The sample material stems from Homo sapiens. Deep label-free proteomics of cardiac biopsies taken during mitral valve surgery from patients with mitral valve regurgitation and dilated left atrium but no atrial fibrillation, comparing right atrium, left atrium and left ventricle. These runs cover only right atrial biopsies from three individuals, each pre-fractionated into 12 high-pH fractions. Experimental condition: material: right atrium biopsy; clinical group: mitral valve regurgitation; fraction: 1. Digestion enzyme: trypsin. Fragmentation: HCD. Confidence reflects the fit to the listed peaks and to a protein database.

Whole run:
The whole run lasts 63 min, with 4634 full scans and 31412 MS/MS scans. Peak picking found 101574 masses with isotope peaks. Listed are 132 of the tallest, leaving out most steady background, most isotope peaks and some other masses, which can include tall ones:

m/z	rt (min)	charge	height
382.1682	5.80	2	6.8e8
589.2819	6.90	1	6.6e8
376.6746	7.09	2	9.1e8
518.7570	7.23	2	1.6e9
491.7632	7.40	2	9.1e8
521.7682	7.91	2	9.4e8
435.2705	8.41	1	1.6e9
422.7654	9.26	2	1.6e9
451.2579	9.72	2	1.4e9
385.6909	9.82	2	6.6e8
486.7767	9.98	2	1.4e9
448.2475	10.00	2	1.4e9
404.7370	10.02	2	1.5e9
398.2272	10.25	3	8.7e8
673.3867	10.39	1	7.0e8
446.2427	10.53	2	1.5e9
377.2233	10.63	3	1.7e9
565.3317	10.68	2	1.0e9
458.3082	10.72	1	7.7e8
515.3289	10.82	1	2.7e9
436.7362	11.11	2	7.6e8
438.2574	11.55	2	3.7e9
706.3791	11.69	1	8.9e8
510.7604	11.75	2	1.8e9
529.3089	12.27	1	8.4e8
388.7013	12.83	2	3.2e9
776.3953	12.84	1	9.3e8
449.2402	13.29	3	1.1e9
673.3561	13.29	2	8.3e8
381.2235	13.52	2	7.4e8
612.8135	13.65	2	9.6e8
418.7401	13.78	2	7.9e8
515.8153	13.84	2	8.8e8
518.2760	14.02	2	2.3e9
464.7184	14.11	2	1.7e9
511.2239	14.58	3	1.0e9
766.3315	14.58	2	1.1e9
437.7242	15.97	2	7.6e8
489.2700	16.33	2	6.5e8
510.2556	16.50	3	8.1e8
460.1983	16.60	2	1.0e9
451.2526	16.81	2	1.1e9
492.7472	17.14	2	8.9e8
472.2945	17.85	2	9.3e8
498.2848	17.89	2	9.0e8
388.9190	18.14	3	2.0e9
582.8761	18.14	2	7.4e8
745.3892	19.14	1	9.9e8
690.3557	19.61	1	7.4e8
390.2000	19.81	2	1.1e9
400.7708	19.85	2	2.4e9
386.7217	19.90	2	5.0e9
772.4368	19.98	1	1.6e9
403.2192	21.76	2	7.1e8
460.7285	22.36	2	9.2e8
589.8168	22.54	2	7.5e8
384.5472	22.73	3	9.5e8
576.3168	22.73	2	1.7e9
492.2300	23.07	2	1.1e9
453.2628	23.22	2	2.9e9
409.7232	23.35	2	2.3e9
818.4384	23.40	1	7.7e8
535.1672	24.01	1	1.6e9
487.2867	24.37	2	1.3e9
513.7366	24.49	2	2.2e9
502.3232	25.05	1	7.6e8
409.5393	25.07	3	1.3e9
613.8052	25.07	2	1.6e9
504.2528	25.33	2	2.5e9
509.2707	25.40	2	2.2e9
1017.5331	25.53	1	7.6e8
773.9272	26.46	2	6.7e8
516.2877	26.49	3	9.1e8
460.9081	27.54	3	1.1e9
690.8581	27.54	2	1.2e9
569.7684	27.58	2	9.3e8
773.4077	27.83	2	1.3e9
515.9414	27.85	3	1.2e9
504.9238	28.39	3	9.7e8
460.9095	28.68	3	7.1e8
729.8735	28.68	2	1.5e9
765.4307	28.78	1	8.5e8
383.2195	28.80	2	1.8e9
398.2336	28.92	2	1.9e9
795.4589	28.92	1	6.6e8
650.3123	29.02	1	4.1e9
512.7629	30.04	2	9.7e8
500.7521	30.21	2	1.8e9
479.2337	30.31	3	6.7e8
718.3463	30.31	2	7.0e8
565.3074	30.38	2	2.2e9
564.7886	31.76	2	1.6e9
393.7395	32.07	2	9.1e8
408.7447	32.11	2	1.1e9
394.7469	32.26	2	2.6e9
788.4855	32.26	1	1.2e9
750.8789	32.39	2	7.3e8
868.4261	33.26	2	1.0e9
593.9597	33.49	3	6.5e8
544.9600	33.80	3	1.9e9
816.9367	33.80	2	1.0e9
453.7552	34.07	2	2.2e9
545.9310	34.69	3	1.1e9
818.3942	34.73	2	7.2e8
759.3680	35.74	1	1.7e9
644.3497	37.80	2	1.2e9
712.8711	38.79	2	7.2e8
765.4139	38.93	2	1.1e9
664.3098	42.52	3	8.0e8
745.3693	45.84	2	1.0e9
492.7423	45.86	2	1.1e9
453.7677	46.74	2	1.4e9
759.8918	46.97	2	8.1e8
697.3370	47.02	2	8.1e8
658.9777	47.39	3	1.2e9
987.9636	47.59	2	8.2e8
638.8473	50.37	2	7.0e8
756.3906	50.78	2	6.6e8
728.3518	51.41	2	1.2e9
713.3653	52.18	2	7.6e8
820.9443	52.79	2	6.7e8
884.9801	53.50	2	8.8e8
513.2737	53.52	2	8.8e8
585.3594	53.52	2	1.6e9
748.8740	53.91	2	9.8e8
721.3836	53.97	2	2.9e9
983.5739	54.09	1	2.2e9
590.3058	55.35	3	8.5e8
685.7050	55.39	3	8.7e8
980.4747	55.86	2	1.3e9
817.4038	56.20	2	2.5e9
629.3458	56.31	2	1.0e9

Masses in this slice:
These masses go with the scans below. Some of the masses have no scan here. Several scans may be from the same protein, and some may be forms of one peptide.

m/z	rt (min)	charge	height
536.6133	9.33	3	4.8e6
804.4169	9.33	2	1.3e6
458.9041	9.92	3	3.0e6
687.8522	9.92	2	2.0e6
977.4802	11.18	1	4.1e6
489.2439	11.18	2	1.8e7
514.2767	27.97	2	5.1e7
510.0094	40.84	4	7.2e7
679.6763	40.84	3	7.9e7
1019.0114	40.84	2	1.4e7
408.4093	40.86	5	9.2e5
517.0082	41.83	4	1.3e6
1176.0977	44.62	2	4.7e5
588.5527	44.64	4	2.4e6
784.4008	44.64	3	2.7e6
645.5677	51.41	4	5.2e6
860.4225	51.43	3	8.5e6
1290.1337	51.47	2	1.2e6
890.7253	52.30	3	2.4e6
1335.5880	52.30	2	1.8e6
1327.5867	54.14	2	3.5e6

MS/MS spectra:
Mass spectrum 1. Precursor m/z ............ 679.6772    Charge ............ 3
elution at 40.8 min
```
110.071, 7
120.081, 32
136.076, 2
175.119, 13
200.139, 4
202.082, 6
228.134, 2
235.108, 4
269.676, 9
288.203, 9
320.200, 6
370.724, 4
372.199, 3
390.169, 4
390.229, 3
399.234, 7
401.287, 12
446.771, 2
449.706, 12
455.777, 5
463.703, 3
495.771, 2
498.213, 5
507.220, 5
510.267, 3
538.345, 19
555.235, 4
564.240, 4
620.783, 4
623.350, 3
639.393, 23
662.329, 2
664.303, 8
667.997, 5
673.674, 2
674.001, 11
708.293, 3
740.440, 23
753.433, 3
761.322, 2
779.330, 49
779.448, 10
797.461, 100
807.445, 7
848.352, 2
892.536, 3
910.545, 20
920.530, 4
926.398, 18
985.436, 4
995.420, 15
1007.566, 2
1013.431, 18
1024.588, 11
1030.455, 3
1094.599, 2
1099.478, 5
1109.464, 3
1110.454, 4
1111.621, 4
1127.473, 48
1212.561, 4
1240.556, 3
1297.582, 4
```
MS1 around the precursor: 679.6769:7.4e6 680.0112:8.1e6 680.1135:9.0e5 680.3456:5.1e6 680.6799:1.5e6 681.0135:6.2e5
Interpretation: AGSRYEDFSNLGTTHLLR [confident]
From: Cytochrome b-c1 complex subunit 2, mitochondrial (UQCRC2, P22695)
Peak assignments: y1 = 175.119, y2 = 288.203, y3 = 401.287, y4 = 538.345, y4++ = 269.676, y5 = 639.393, y5++ = 320.200, y6 = 740.440, y6++ = 370.724, y7 = 797.461, y7++ = 399.234, y8 = 910.545, y8++ = 455.777, y9 = 1024.588, y10 = 1111.621, b4 = 372.199, b6 = 664.303, b7 = 779.330, b7++ = 390.169, b8 = 926.398, b8++ = 463.703, b9 = 1013.431, b9++ = 507.220, b10 = 1127.473, b10++ = 564.240, b11 = 1240.556, b11++ = 620.783, b12 = 1297.582, y7-H2O = 779.448, y7-H2O++ = 390.229, y8-H2O = 892.536, y8-H2O++ = 446.771, y9-NH3 = 1007.566, y10-NH3 = 1094.599, b7-H2O = 761.322, b9-H2O = 995.420, b9-H2O++ = 498.213, b10-H2O = 1109.464, b10-NH3 = 1110.454, b10-H2O++ = 555.235, a9 = 985.436, a10 = 1099.478, a11 = 1212.561, parent-H2O+++ = 673.674, parent-NH3+++ = 674.001, int. NL-CO = 200.139, int. SN = 202.082, int. NL = 228.134, int. FS = 235.108, imm(H) = 110.071, imm(F) = 120.081, imm(Y) = 136.076

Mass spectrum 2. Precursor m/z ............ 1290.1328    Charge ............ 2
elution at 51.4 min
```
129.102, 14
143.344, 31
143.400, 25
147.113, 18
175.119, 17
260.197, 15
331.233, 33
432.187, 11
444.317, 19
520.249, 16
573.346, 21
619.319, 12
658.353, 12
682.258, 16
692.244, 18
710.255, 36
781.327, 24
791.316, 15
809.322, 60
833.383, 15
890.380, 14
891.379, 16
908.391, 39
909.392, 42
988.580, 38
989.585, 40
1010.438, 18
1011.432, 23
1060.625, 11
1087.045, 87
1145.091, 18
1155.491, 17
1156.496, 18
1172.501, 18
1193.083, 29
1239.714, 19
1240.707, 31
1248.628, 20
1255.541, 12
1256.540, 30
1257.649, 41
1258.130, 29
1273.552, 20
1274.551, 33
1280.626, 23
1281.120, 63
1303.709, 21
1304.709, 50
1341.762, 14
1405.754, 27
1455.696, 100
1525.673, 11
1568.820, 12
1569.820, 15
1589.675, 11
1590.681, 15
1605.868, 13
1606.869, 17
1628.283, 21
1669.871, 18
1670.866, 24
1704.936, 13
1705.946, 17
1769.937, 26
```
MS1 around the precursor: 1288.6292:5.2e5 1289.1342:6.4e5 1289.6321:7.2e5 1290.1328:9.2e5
Interpretation: GHPDLQGQPAEEIFESVGDRELR [probable]
From: Protein ERGIC-53 (LMAN1, P49257)
Peak assignments: y1 = 175.119, y4 = 573.346, y19++ = 1087.045, y21++ = 1193.083, b5 = 520.249, b8 = 833.383, parent-H2O++ = 1281.120
Probable second peptide in the scan: EC(+57.02)PEGHVVTYTPM(+15.99)APGNYLIAIK (2+), giving y1 = 147.113, y2 = 260.197, y3 = 331.233, y4 = 444.317, b6 = 710.255, b7 = 809.322, b8 = 908.391, y9 = 988.580, b10 = 1172.501, b11 = 1273.552, y12 = 1303.709

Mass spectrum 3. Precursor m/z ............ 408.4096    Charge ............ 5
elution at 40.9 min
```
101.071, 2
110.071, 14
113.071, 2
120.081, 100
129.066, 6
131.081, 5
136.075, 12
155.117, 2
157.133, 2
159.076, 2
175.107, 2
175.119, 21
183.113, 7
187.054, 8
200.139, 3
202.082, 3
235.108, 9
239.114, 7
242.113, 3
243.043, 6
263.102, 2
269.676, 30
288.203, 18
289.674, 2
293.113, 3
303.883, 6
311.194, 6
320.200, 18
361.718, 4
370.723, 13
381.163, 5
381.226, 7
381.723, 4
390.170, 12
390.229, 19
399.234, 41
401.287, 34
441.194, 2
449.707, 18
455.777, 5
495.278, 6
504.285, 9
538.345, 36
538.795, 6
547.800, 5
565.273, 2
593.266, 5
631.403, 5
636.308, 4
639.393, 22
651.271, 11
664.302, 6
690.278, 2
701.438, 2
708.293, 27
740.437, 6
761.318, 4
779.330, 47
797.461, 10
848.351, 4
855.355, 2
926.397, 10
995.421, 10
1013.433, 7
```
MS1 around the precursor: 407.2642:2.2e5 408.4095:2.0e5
Interpretation: AGSRYEDFSNLGTTHLLR as its M+1 isotope [confident]
From: Cytochrome b-c1 complex subunit 2, mitochondrial (UQCRC2, P22695)
Peak assignments: y1 = 175.119, y2 = 288.203, y3 = 401.287, y4 = 538.345, y4++ = 269.676, y5 = 639.393, y5++ = 320.200, y6 = 740.437, y6++ = 370.723, y7 = 797.461, y7++ = 399.234, y8++ = 455.777, b2 = 129.066, b6 = 664.302, b7 = 779.330, b7++ = 390.170, b8 = 926.397, b9 = 1013.433, y5-H2O++ = 311.194, y6-H2O++ = 361.718, y7-H2O++ = 390.229, y9-NH3++ = 504.285, y10-NH3++ = 547.800, b7-H2O = 761.318, b7-H2O++ = 381.163, b9-H2O = 995.421, a2 = 101.071, a6 = 636.308, int. GT-CO = 131.081, int. GT = 159.076, int. SN = 202.082, int. FS = 235.108, int. TH = 239.114, int. DF = 263.102, int. YE = 293.113, imm(H) = 110.071, imm(F) = 120.081, imm(Y) = 136.075

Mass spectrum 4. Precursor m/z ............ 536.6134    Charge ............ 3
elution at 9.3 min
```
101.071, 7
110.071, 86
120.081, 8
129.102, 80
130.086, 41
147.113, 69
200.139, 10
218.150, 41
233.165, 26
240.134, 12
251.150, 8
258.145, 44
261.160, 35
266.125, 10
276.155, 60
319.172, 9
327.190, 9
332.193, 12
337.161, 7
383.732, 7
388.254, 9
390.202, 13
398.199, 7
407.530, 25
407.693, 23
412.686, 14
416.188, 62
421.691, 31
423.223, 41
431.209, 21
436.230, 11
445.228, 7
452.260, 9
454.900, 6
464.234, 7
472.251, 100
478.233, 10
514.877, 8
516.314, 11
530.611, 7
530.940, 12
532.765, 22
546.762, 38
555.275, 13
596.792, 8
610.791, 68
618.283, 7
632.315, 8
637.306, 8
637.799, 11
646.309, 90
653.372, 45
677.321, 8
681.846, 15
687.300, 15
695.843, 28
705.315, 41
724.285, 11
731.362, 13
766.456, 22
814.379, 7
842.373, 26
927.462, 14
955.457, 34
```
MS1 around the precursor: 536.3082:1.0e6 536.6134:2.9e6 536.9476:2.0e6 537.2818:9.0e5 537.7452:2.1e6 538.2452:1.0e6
Interpretation: RGSN(+0.98)TTSHLHQAVAK [confident]
From: Cytochrome b-c1 complex subunit 2, mitochondrial (UQCRC2, P22695)
Peak assignments: y1 = 147.113, y2 = 218.150, y4 = 388.254, y5 = 516.314, y6 = 653.372, y6++ = 327.190, y7 = 766.456, y7++ = 383.732, y8++ = 452.260, b4 = 416.188, b6 = 618.283, b7 = 705.315, b8 = 842.373, b8++ = 421.691, b9 = 955.457, b9++ = 478.233, b10++ = 546.762, b11++ = 610.791, b12++ = 646.309, b13++ = 695.843, b14++ = 731.362, y1-H2O = 129.102, y1-NH3 = 130.086, y2-H2O = 200.139, b7-H2O = 687.300, b8-H2O++ = 412.686, b12-H2O++ = 637.306, b12-NH3++ = 637.799, a7 = 677.321, a8 = 814.379, a9 = 927.462, parent-H2O+++ = 530.611, parent-NH3+++ = 530.940, int. HL = 251.150, int. HQ = 266.125, int. HQA = 337.161, int. HQAV = 436.230, imm(Q) = 101.071, imm(H) = 110.071

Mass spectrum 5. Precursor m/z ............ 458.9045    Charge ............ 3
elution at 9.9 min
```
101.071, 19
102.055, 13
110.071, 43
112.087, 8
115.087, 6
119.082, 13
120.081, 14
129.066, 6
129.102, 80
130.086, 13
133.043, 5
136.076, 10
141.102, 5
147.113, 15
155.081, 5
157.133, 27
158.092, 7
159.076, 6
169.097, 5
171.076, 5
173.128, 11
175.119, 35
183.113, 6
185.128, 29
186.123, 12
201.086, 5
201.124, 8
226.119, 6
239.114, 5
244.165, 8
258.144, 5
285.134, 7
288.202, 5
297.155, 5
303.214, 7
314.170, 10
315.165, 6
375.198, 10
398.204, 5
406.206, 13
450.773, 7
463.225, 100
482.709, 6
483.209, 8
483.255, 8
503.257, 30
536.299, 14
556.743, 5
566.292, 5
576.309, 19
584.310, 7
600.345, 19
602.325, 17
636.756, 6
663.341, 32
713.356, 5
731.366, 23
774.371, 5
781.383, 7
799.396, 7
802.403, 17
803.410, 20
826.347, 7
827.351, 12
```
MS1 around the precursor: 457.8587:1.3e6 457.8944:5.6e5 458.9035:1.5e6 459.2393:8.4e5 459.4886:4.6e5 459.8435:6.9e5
Interpretation: GKEPATQSLGGSSR [confident]
From: Microtubule-associated serine/threonine-protein kinase 4 (MAST4, O15021)
Peak assignments: y1 = 175.119, y4 = 406.206, y5 = 463.225, y6 = 576.309, y7 = 663.341, b2 = 186.123, b3 = 315.165, b5 = 483.255, b8 = 799.396, y1-NH3 = 158.092, y8-NH3 = 774.371, b2-NH3 = 169.097, b3-H2O = 297.155, b6-H2O = 566.292, b8-H2O = 781.383, int. SLG = 258.144, int. PATQ = 398.204, imm(Q) = 101.071, imm(E) = 102.055, imm(R-NH3) = 112.087
Probable second peptide in the scan: IAEVGAGGNK (2+), giving y1 = 147.113, b2 = 185.128, b3 = 314.170, y4 = 375.198, y6 = 503.257, y7 = 602.325, y8 = 731.366, y9 = 802.403

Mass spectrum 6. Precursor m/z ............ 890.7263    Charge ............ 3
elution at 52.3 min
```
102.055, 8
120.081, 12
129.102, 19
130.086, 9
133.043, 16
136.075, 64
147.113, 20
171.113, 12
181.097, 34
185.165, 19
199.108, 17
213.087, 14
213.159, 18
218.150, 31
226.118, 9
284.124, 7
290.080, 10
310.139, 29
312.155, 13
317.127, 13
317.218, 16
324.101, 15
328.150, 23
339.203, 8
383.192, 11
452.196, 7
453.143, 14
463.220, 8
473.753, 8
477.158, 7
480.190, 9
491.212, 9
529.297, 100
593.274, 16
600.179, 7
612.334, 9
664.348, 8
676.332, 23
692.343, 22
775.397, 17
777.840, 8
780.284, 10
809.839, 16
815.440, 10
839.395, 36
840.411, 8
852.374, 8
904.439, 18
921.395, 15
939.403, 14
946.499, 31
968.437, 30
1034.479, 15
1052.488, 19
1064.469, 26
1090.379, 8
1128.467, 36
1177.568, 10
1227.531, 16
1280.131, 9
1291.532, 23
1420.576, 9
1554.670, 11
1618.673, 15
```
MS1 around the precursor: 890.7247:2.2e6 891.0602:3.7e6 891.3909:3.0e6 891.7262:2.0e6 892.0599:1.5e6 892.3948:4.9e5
Interpretation: VLYC(+57.02)GVC(+57.02)SLPTEYC(+57.02)EYM(+15.99)PDVAK [confident]
From: Density-regulated protein (DENR, O43583)
Peak assignments: y1 = 147.113, y2 = 218.150, y3 = 317.218, y5 = 529.297, y6 = 676.332, y7 = 839.395, y8 = 968.437, y9 = 1128.467, y10 = 1291.532, y11 = 1420.576, y13 = 1618.673, y13++ = 809.839, b2 = 213.159, b5 = 593.274, b6 = 692.343, b7 = 852.374, b8 = 939.403, b9 = 1052.488, y1-H2O = 129.102, y1-NH3 = 130.086, y6-CH4SO = 612.334, y7-CH4SO = 775.397, y8-CH4SO = 904.439, y9-CH4SO = 1064.469, y10-CH4SO = 1227.531, y13-CH4SO = 1554.670, y13-CH4SO++ = 777.840, b8-H2O = 921.395, b9-H2O = 1034.479, a2 = 185.165, a6 = 664.348, int. VA = 171.113, int. PT-H2O = 181.097, int. PT = 199.108, int. PD = 213.087, int. C(+57.02)E = 290.080, int. PTE-H2O = 310.139, int. PDV = 312.155, int. C(+57.02)GV = 317.127, int. YC(+57.02) = 324.101, int. PTE = 328.150, int. PDVA = 383.192, int. EYC(+57.02) = 453.143, int. C(+57.02)GVC(+57.02) = 477.158, int. YC(+57.02)GV = 480.190, int. PTEY = 491.212, int. C(+57.02)EYM(+15.99) = 600.179, int. PTEYC(+57.02)E = 780.284, imm(E) = 102.055, imm(C(cam)) = 133.043, imm(Y) = 136.075

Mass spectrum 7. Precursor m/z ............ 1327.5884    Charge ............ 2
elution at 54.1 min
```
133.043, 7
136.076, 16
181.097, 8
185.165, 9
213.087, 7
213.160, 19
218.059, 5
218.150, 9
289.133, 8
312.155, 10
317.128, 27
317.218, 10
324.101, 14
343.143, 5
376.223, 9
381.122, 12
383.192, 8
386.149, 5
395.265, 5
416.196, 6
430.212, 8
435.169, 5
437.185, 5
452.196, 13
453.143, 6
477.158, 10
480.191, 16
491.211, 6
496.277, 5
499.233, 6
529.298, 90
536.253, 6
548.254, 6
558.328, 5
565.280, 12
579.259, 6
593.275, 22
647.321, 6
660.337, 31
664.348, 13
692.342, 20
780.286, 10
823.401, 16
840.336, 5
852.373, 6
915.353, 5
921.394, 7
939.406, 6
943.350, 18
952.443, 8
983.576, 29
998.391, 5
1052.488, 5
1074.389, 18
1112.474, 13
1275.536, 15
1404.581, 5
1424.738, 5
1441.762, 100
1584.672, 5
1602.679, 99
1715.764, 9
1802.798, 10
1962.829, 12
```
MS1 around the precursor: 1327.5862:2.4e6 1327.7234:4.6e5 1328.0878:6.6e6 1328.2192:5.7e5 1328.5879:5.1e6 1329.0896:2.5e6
Compared with scan 6, this peptide measures about 15.99 Da lighter. Shared peaks include scan 6's b5, b6, b7, b8, b9, y2, y3 and y5. Shifted by that mass: that scan's y6 to 660.337, y7 to 823.401, y8 to 952.443, y9 to 1112.474, y10 to 1275.536.
Interpretation: VLYC(+57.02)GVC(+57.02)SLPTEYC(+57.02)EYMPDVAK [confident]
From: Density-regulated protein (DENR, O43583)
Peak assignments: y2 = 218.150, y3 = 317.218, y5 = 529.298, y6 = 660.337, y7 = 823.401, y8 = 952.443, y9 = 1112.474, y10 = 1275.536, y11 = 1404.581, y13 = 1602.679, y14 = 1715.764, y15 = 1802.798, y16 = 1962.829, b2 = 213.160, b3 = 376.223, b4 = 536.253, b5 = 593.275, b6 = 692.342, b7 = 852.373, b8 = 939.406, b9 = 1052.488, y13-H2O = 1584.672, b8-H2O = 921.394, a2 = 185.165, a5 = 565.280, a6 = 664.348, int. PD = 213.087, int. C(+57.02)G = 218.059, int. PDV = 312.155, int. C(+57.02)GV = 317.128, int. YC(+57.02) = 324.101, int. YC(+57.02)G = 381.122, int. PDVA = 383.192, int. LYC(+57.02) = 437.185, int. EYC(+57.02) = 453.143, int. C(+57.02)GVC(+57.02) = 477.158, int. YC(+57.02)GV = 480.191, int. PTEY = 491.211, int. PTEYC(+57.02)E = 780.286, imm(C(cam)) = 133.043, imm(Y) = 136.076

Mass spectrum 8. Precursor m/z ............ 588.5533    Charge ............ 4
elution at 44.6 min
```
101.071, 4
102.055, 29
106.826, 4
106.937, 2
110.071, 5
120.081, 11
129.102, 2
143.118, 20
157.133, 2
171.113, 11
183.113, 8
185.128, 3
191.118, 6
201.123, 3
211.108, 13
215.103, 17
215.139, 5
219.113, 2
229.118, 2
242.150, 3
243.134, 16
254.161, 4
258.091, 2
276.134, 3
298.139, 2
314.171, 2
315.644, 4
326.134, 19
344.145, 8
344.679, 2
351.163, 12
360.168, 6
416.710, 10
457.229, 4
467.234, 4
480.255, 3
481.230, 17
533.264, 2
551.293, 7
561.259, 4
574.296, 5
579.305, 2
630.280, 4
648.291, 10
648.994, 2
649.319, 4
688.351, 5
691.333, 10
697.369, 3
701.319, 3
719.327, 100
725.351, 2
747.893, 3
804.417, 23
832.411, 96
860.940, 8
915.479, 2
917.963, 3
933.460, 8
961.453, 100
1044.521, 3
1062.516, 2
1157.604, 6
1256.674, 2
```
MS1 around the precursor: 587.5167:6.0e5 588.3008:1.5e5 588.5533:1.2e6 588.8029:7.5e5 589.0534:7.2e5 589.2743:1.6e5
Interpretation: AVAFQNPQ(+0.98)THVIENLHAAAYR [probable]; alternatively AVAFQN(+0.98)PQTHVIENLHAAAYR [unlikely]
Same sequence; the site is what is uncertain.
From: Cytochrome b-c1 complex subunit 2, mitochondrial (UQCRC2, P22695)
Peak assignments (first sequence): y4 = 480.255, y5 = 551.293, y6 = 688.351, y6++ = 344.679, y8 = 915.479, y9 = 1044.521, y10 = 1157.604, y10++ = 579.305, y11 = 1256.674, y12++ = 697.369, y13++ = 747.893, y15++ = 860.940, y15+++ = 574.296, y16++ = 917.963, b2 = 171.113, b3 = 242.150, a2 = 143.118, imm(Q) = 101.071, imm(E) = 102.055, imm(H) = 110.071, imm(F) = 120.081

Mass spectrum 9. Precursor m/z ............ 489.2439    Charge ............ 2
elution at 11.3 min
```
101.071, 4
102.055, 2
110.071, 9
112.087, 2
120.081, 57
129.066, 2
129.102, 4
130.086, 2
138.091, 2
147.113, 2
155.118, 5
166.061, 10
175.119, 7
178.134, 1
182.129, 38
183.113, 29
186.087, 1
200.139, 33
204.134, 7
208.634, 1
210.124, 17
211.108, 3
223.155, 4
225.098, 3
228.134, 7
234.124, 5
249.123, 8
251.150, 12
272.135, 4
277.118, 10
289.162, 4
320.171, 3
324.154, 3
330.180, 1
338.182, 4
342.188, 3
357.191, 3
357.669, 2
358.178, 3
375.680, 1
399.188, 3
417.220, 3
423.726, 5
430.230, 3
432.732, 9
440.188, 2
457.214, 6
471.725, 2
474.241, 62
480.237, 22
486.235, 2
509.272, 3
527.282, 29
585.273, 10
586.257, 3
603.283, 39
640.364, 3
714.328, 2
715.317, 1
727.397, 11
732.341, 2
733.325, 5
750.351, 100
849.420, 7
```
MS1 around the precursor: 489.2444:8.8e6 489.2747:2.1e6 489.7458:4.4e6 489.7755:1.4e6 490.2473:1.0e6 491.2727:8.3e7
Interpretation: QVFEGQNR [confident]
From: Protein ERGIC-53 (LMAN1, P49257)
Peak assignments: y1 = 175.119, y2 = 289.162, y3 = 417.220, y4 = 474.241, y5 = 603.283, y6 = 750.351, y6++ = 375.680, y7 = 849.420, b2 = 228.134, y2-NH3 = 272.135, y4-NH3 = 457.214, y5-H2O = 585.273, y5-NH3 = 586.257, y6-H2O = 732.341, y6-NH3 = 733.325, b2-H2O = 210.124, b2-NH3 = 211.108, b3-H2O = 357.191, b3-NH3 = 358.178, b4-H2O = 486.235, a1 = 101.071, a2 = 200.139, parent-H2O++ = 480.237, int. GQ = 186.087, int. FE-CO = 249.123, int. FE = 277.118, imm(E) = 102.055, imm(R-NH3) = 112.087, imm(F) = 120.081

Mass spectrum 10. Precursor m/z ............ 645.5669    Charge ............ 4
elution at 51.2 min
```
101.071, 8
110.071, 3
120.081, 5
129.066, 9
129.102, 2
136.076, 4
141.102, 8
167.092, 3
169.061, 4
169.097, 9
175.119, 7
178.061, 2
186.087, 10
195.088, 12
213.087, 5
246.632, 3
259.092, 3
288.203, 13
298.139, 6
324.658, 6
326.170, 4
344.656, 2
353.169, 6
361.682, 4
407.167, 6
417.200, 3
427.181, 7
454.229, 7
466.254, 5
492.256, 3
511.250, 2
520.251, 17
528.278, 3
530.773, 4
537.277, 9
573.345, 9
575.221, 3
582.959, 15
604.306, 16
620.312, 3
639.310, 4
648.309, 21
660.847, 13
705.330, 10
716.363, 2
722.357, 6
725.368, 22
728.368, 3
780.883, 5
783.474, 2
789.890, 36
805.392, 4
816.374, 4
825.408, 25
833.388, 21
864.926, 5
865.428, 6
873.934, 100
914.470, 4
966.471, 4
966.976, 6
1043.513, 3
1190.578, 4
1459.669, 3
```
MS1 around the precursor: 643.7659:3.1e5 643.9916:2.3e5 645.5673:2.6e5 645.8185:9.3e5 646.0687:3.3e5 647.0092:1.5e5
The same neutral mass as scan 2, at another charge and at about the same time. The peaks in common include scan 2's b5, b8, y1 and y4.
Interpretation: GHPDLQGQPAEEIFESVGDRELR [confident]
From: Protein ERGIC-53 (LMAN1, P49257)
Peak assignments: y1 = 175.119, y2 = 288.203, y4 = 573.345, y8++ = 466.254, y9++ = 530.773, y10++ = 604.306, y11++ = 660.847, y12++ = 725.368, y13++ = 789.890, y14++ = 825.408, y15++ = 873.934, y15+++ = 582.959, y17++ = 966.471, b2 = 195.088, b4 = 407.167, b5 = 520.251, b6 = 648.309, b6++ = 324.658, b7 = 705.330, b7++ = 353.169, b8 = 833.388, b8++ = 417.200, y6-NH3 = 728.368, y8-NH3 = 914.470, y9-NH3 = 1043.513, y10-NH3 = 1190.578, y12-H2O++ = 716.363, y13-H2O++ = 780.883, y15-H2O++ = 864.926, y15-NH3++ = 865.428, b7-NH3++ = 344.656, a2 = 167.092, a5 = 492.256, a6 = 620.312, a8 = 805.392, int. PA-CO = 141.102, int. PA = 169.097, int. QG = 186.087, int. PD = 213.087, int. EE = 259.092, int. PAE = 298.139, int. PDL = 326.170, int. PAEE = 427.181, int. PDLQ = 454.229, int. PDLQG = 511.250, int. PDLQGQ = 639.310, imm(Q) = 101.071, imm(H) = 110.071, imm(F) = 120.081, y17++ iso1 = 966.976

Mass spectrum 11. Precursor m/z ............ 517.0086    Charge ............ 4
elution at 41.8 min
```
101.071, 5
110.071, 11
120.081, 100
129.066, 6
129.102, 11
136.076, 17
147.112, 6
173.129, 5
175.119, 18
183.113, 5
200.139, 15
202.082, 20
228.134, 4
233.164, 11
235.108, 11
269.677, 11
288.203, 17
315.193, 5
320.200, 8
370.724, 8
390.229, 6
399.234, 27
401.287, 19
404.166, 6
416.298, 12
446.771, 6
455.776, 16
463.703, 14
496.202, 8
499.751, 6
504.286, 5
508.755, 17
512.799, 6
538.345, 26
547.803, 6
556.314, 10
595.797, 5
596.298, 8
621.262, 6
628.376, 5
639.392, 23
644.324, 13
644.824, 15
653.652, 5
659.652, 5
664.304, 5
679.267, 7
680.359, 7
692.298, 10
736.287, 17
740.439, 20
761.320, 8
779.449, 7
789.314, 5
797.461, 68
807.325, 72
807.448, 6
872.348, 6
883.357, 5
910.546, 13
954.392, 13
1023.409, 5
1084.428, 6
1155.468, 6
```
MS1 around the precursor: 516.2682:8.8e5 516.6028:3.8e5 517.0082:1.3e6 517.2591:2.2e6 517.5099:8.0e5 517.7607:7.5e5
Against scan 1, the neutral mass is about 28.00 Da heavier. Shared peaks include scan 1's y5, y5++, y6, y6++, y7, y7++, y8 and y8++. Shifted by that mass, divided by the ion's charge: scan 1's b6 to 692.298, b7 to 807.325, b7++ to 404.166, b8 to 954.392, b10 to 1155.468.
Interpretation: AGS(+27.99)RYEDFSNLGTTHLLR [likely]; alternatively (+27.99)-AGSRYEDFSNLGTTHLLR [unlikely]
Same sequence; the site is what is uncertain.
From: Cytochrome b-c1 complex subunit 2, mitochondrial (UQCRC2, P22695)
Peak assignments (first sequence): y1 = 175.119, y2 = 288.203, y3 = 401.287, y4 = 538.345, y4++ = 269.677, y5 = 639.392, y5++ = 320.200, y6 = 740.439, y6++ = 370.724, y7 = 797.461, y7++ = 399.234, y8 = 910.546, y8++ = 455.776, y9++ = 512.799, y10++ = 556.314, b2 = 129.066, b6 = 692.298, b7 = 807.325, b7++ = 404.166, b8 = 954.392, b10 = 1155.468, y7-H2O = 779.449, y7-H2O++ = 390.229, y8-H2O++ = 446.771, y9-NH3++ = 504.286, y10-NH3++ = 547.803, b7-H2O = 789.314, b9-H2O = 1023.409, a2 = 101.071, a6 = 664.304, int. NL-CO = 200.139, int. SN = 202.082, int. NL = 228.134, int. FS = 235.108, imm(H) = 110.071, imm(F) = 120.081, imm(Y) = 136.076

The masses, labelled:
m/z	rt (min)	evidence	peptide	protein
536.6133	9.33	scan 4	RGSN(+0.98)TTSHLHQAVAK	UQCRC2
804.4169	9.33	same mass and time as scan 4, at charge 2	RGSN(+0.98)TTSHLHQAVAK	UQCRC2
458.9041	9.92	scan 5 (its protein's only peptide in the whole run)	GKEPATQSLGGSSR	MAST4 (rests on one peptide)
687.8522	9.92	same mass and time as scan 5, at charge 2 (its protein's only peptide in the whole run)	GKEPATQSLGGSSR	MAST4 (rests on one peptide)
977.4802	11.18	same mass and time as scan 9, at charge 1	QVFEGQNR	LMAN1
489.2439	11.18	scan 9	QVFEGQNR	LMAN1
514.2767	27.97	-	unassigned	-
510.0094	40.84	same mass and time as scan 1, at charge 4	AGSRYEDFSNLGTTHLLR	UQCRC2
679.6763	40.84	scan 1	AGSRYEDFSNLGTTHLLR	UQCRC2
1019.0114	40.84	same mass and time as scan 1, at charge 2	AGSRYEDFSNLGTTHLLR	UQCRC2
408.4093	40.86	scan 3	AGSRYEDFSNLGTTHLLR as its M+1 isotope	UQCRC2
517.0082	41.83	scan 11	AGS(+27.99)RYEDFSNLGTTHLLR (site uncertain)	UQCRC2
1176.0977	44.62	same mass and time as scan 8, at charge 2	AVAFQNPQ(+0.98)THVIENLHAAAYR (site uncertain)	UQCRC2
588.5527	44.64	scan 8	AVAFQNPQ(+0.98)THVIENLHAAAYR (site uncertain)	UQCRC2
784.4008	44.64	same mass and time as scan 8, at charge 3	AVAFQNPQ(+0.98)THVIENLHAAAYR (site uncertain)	UQCRC2
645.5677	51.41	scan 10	GHPDLQGQPAEEIFESVGDRELR	LMAN1
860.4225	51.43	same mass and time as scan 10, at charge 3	GHPDLQGQPAEEIFESVGDRELR	LMAN1
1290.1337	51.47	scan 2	GHPDLQGQPAEEIFESVGDRELR	LMAN1
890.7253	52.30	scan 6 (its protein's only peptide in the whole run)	VLYC(+57.02)GVC(+57.02)SLPTEYC(+57.02)EYM(+15.99)PDVAK	DENR (rests on one peptide)
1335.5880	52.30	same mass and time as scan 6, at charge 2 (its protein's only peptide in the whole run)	VLYC(+57.02)GVC(+57.02)SLPTEYC(+57.02)EYM(+15.99)PDVAK	DENR (rests on one peptide)
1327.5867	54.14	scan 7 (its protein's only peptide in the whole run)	VLYC(+57.02)GVC(+57.02)SLPTEYC(+57.02)EYMPDVAK	DENR (rests on one peptide)

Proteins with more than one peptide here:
- Scans 1, 3, 4, 8 and 11: 3 peptides of Cytochrome b-c1 complex subunit 2, mitochondrial (UQCRC2, P22695). These scans cover residues 67-84, 163-183 and 301-315 of its 453 residues.
- Scans 2, 9 and 10: 2 peptides of Protein ERGIC-53 (LMAN1, P49257). These scans cover residues 310-340 of its 510 residues.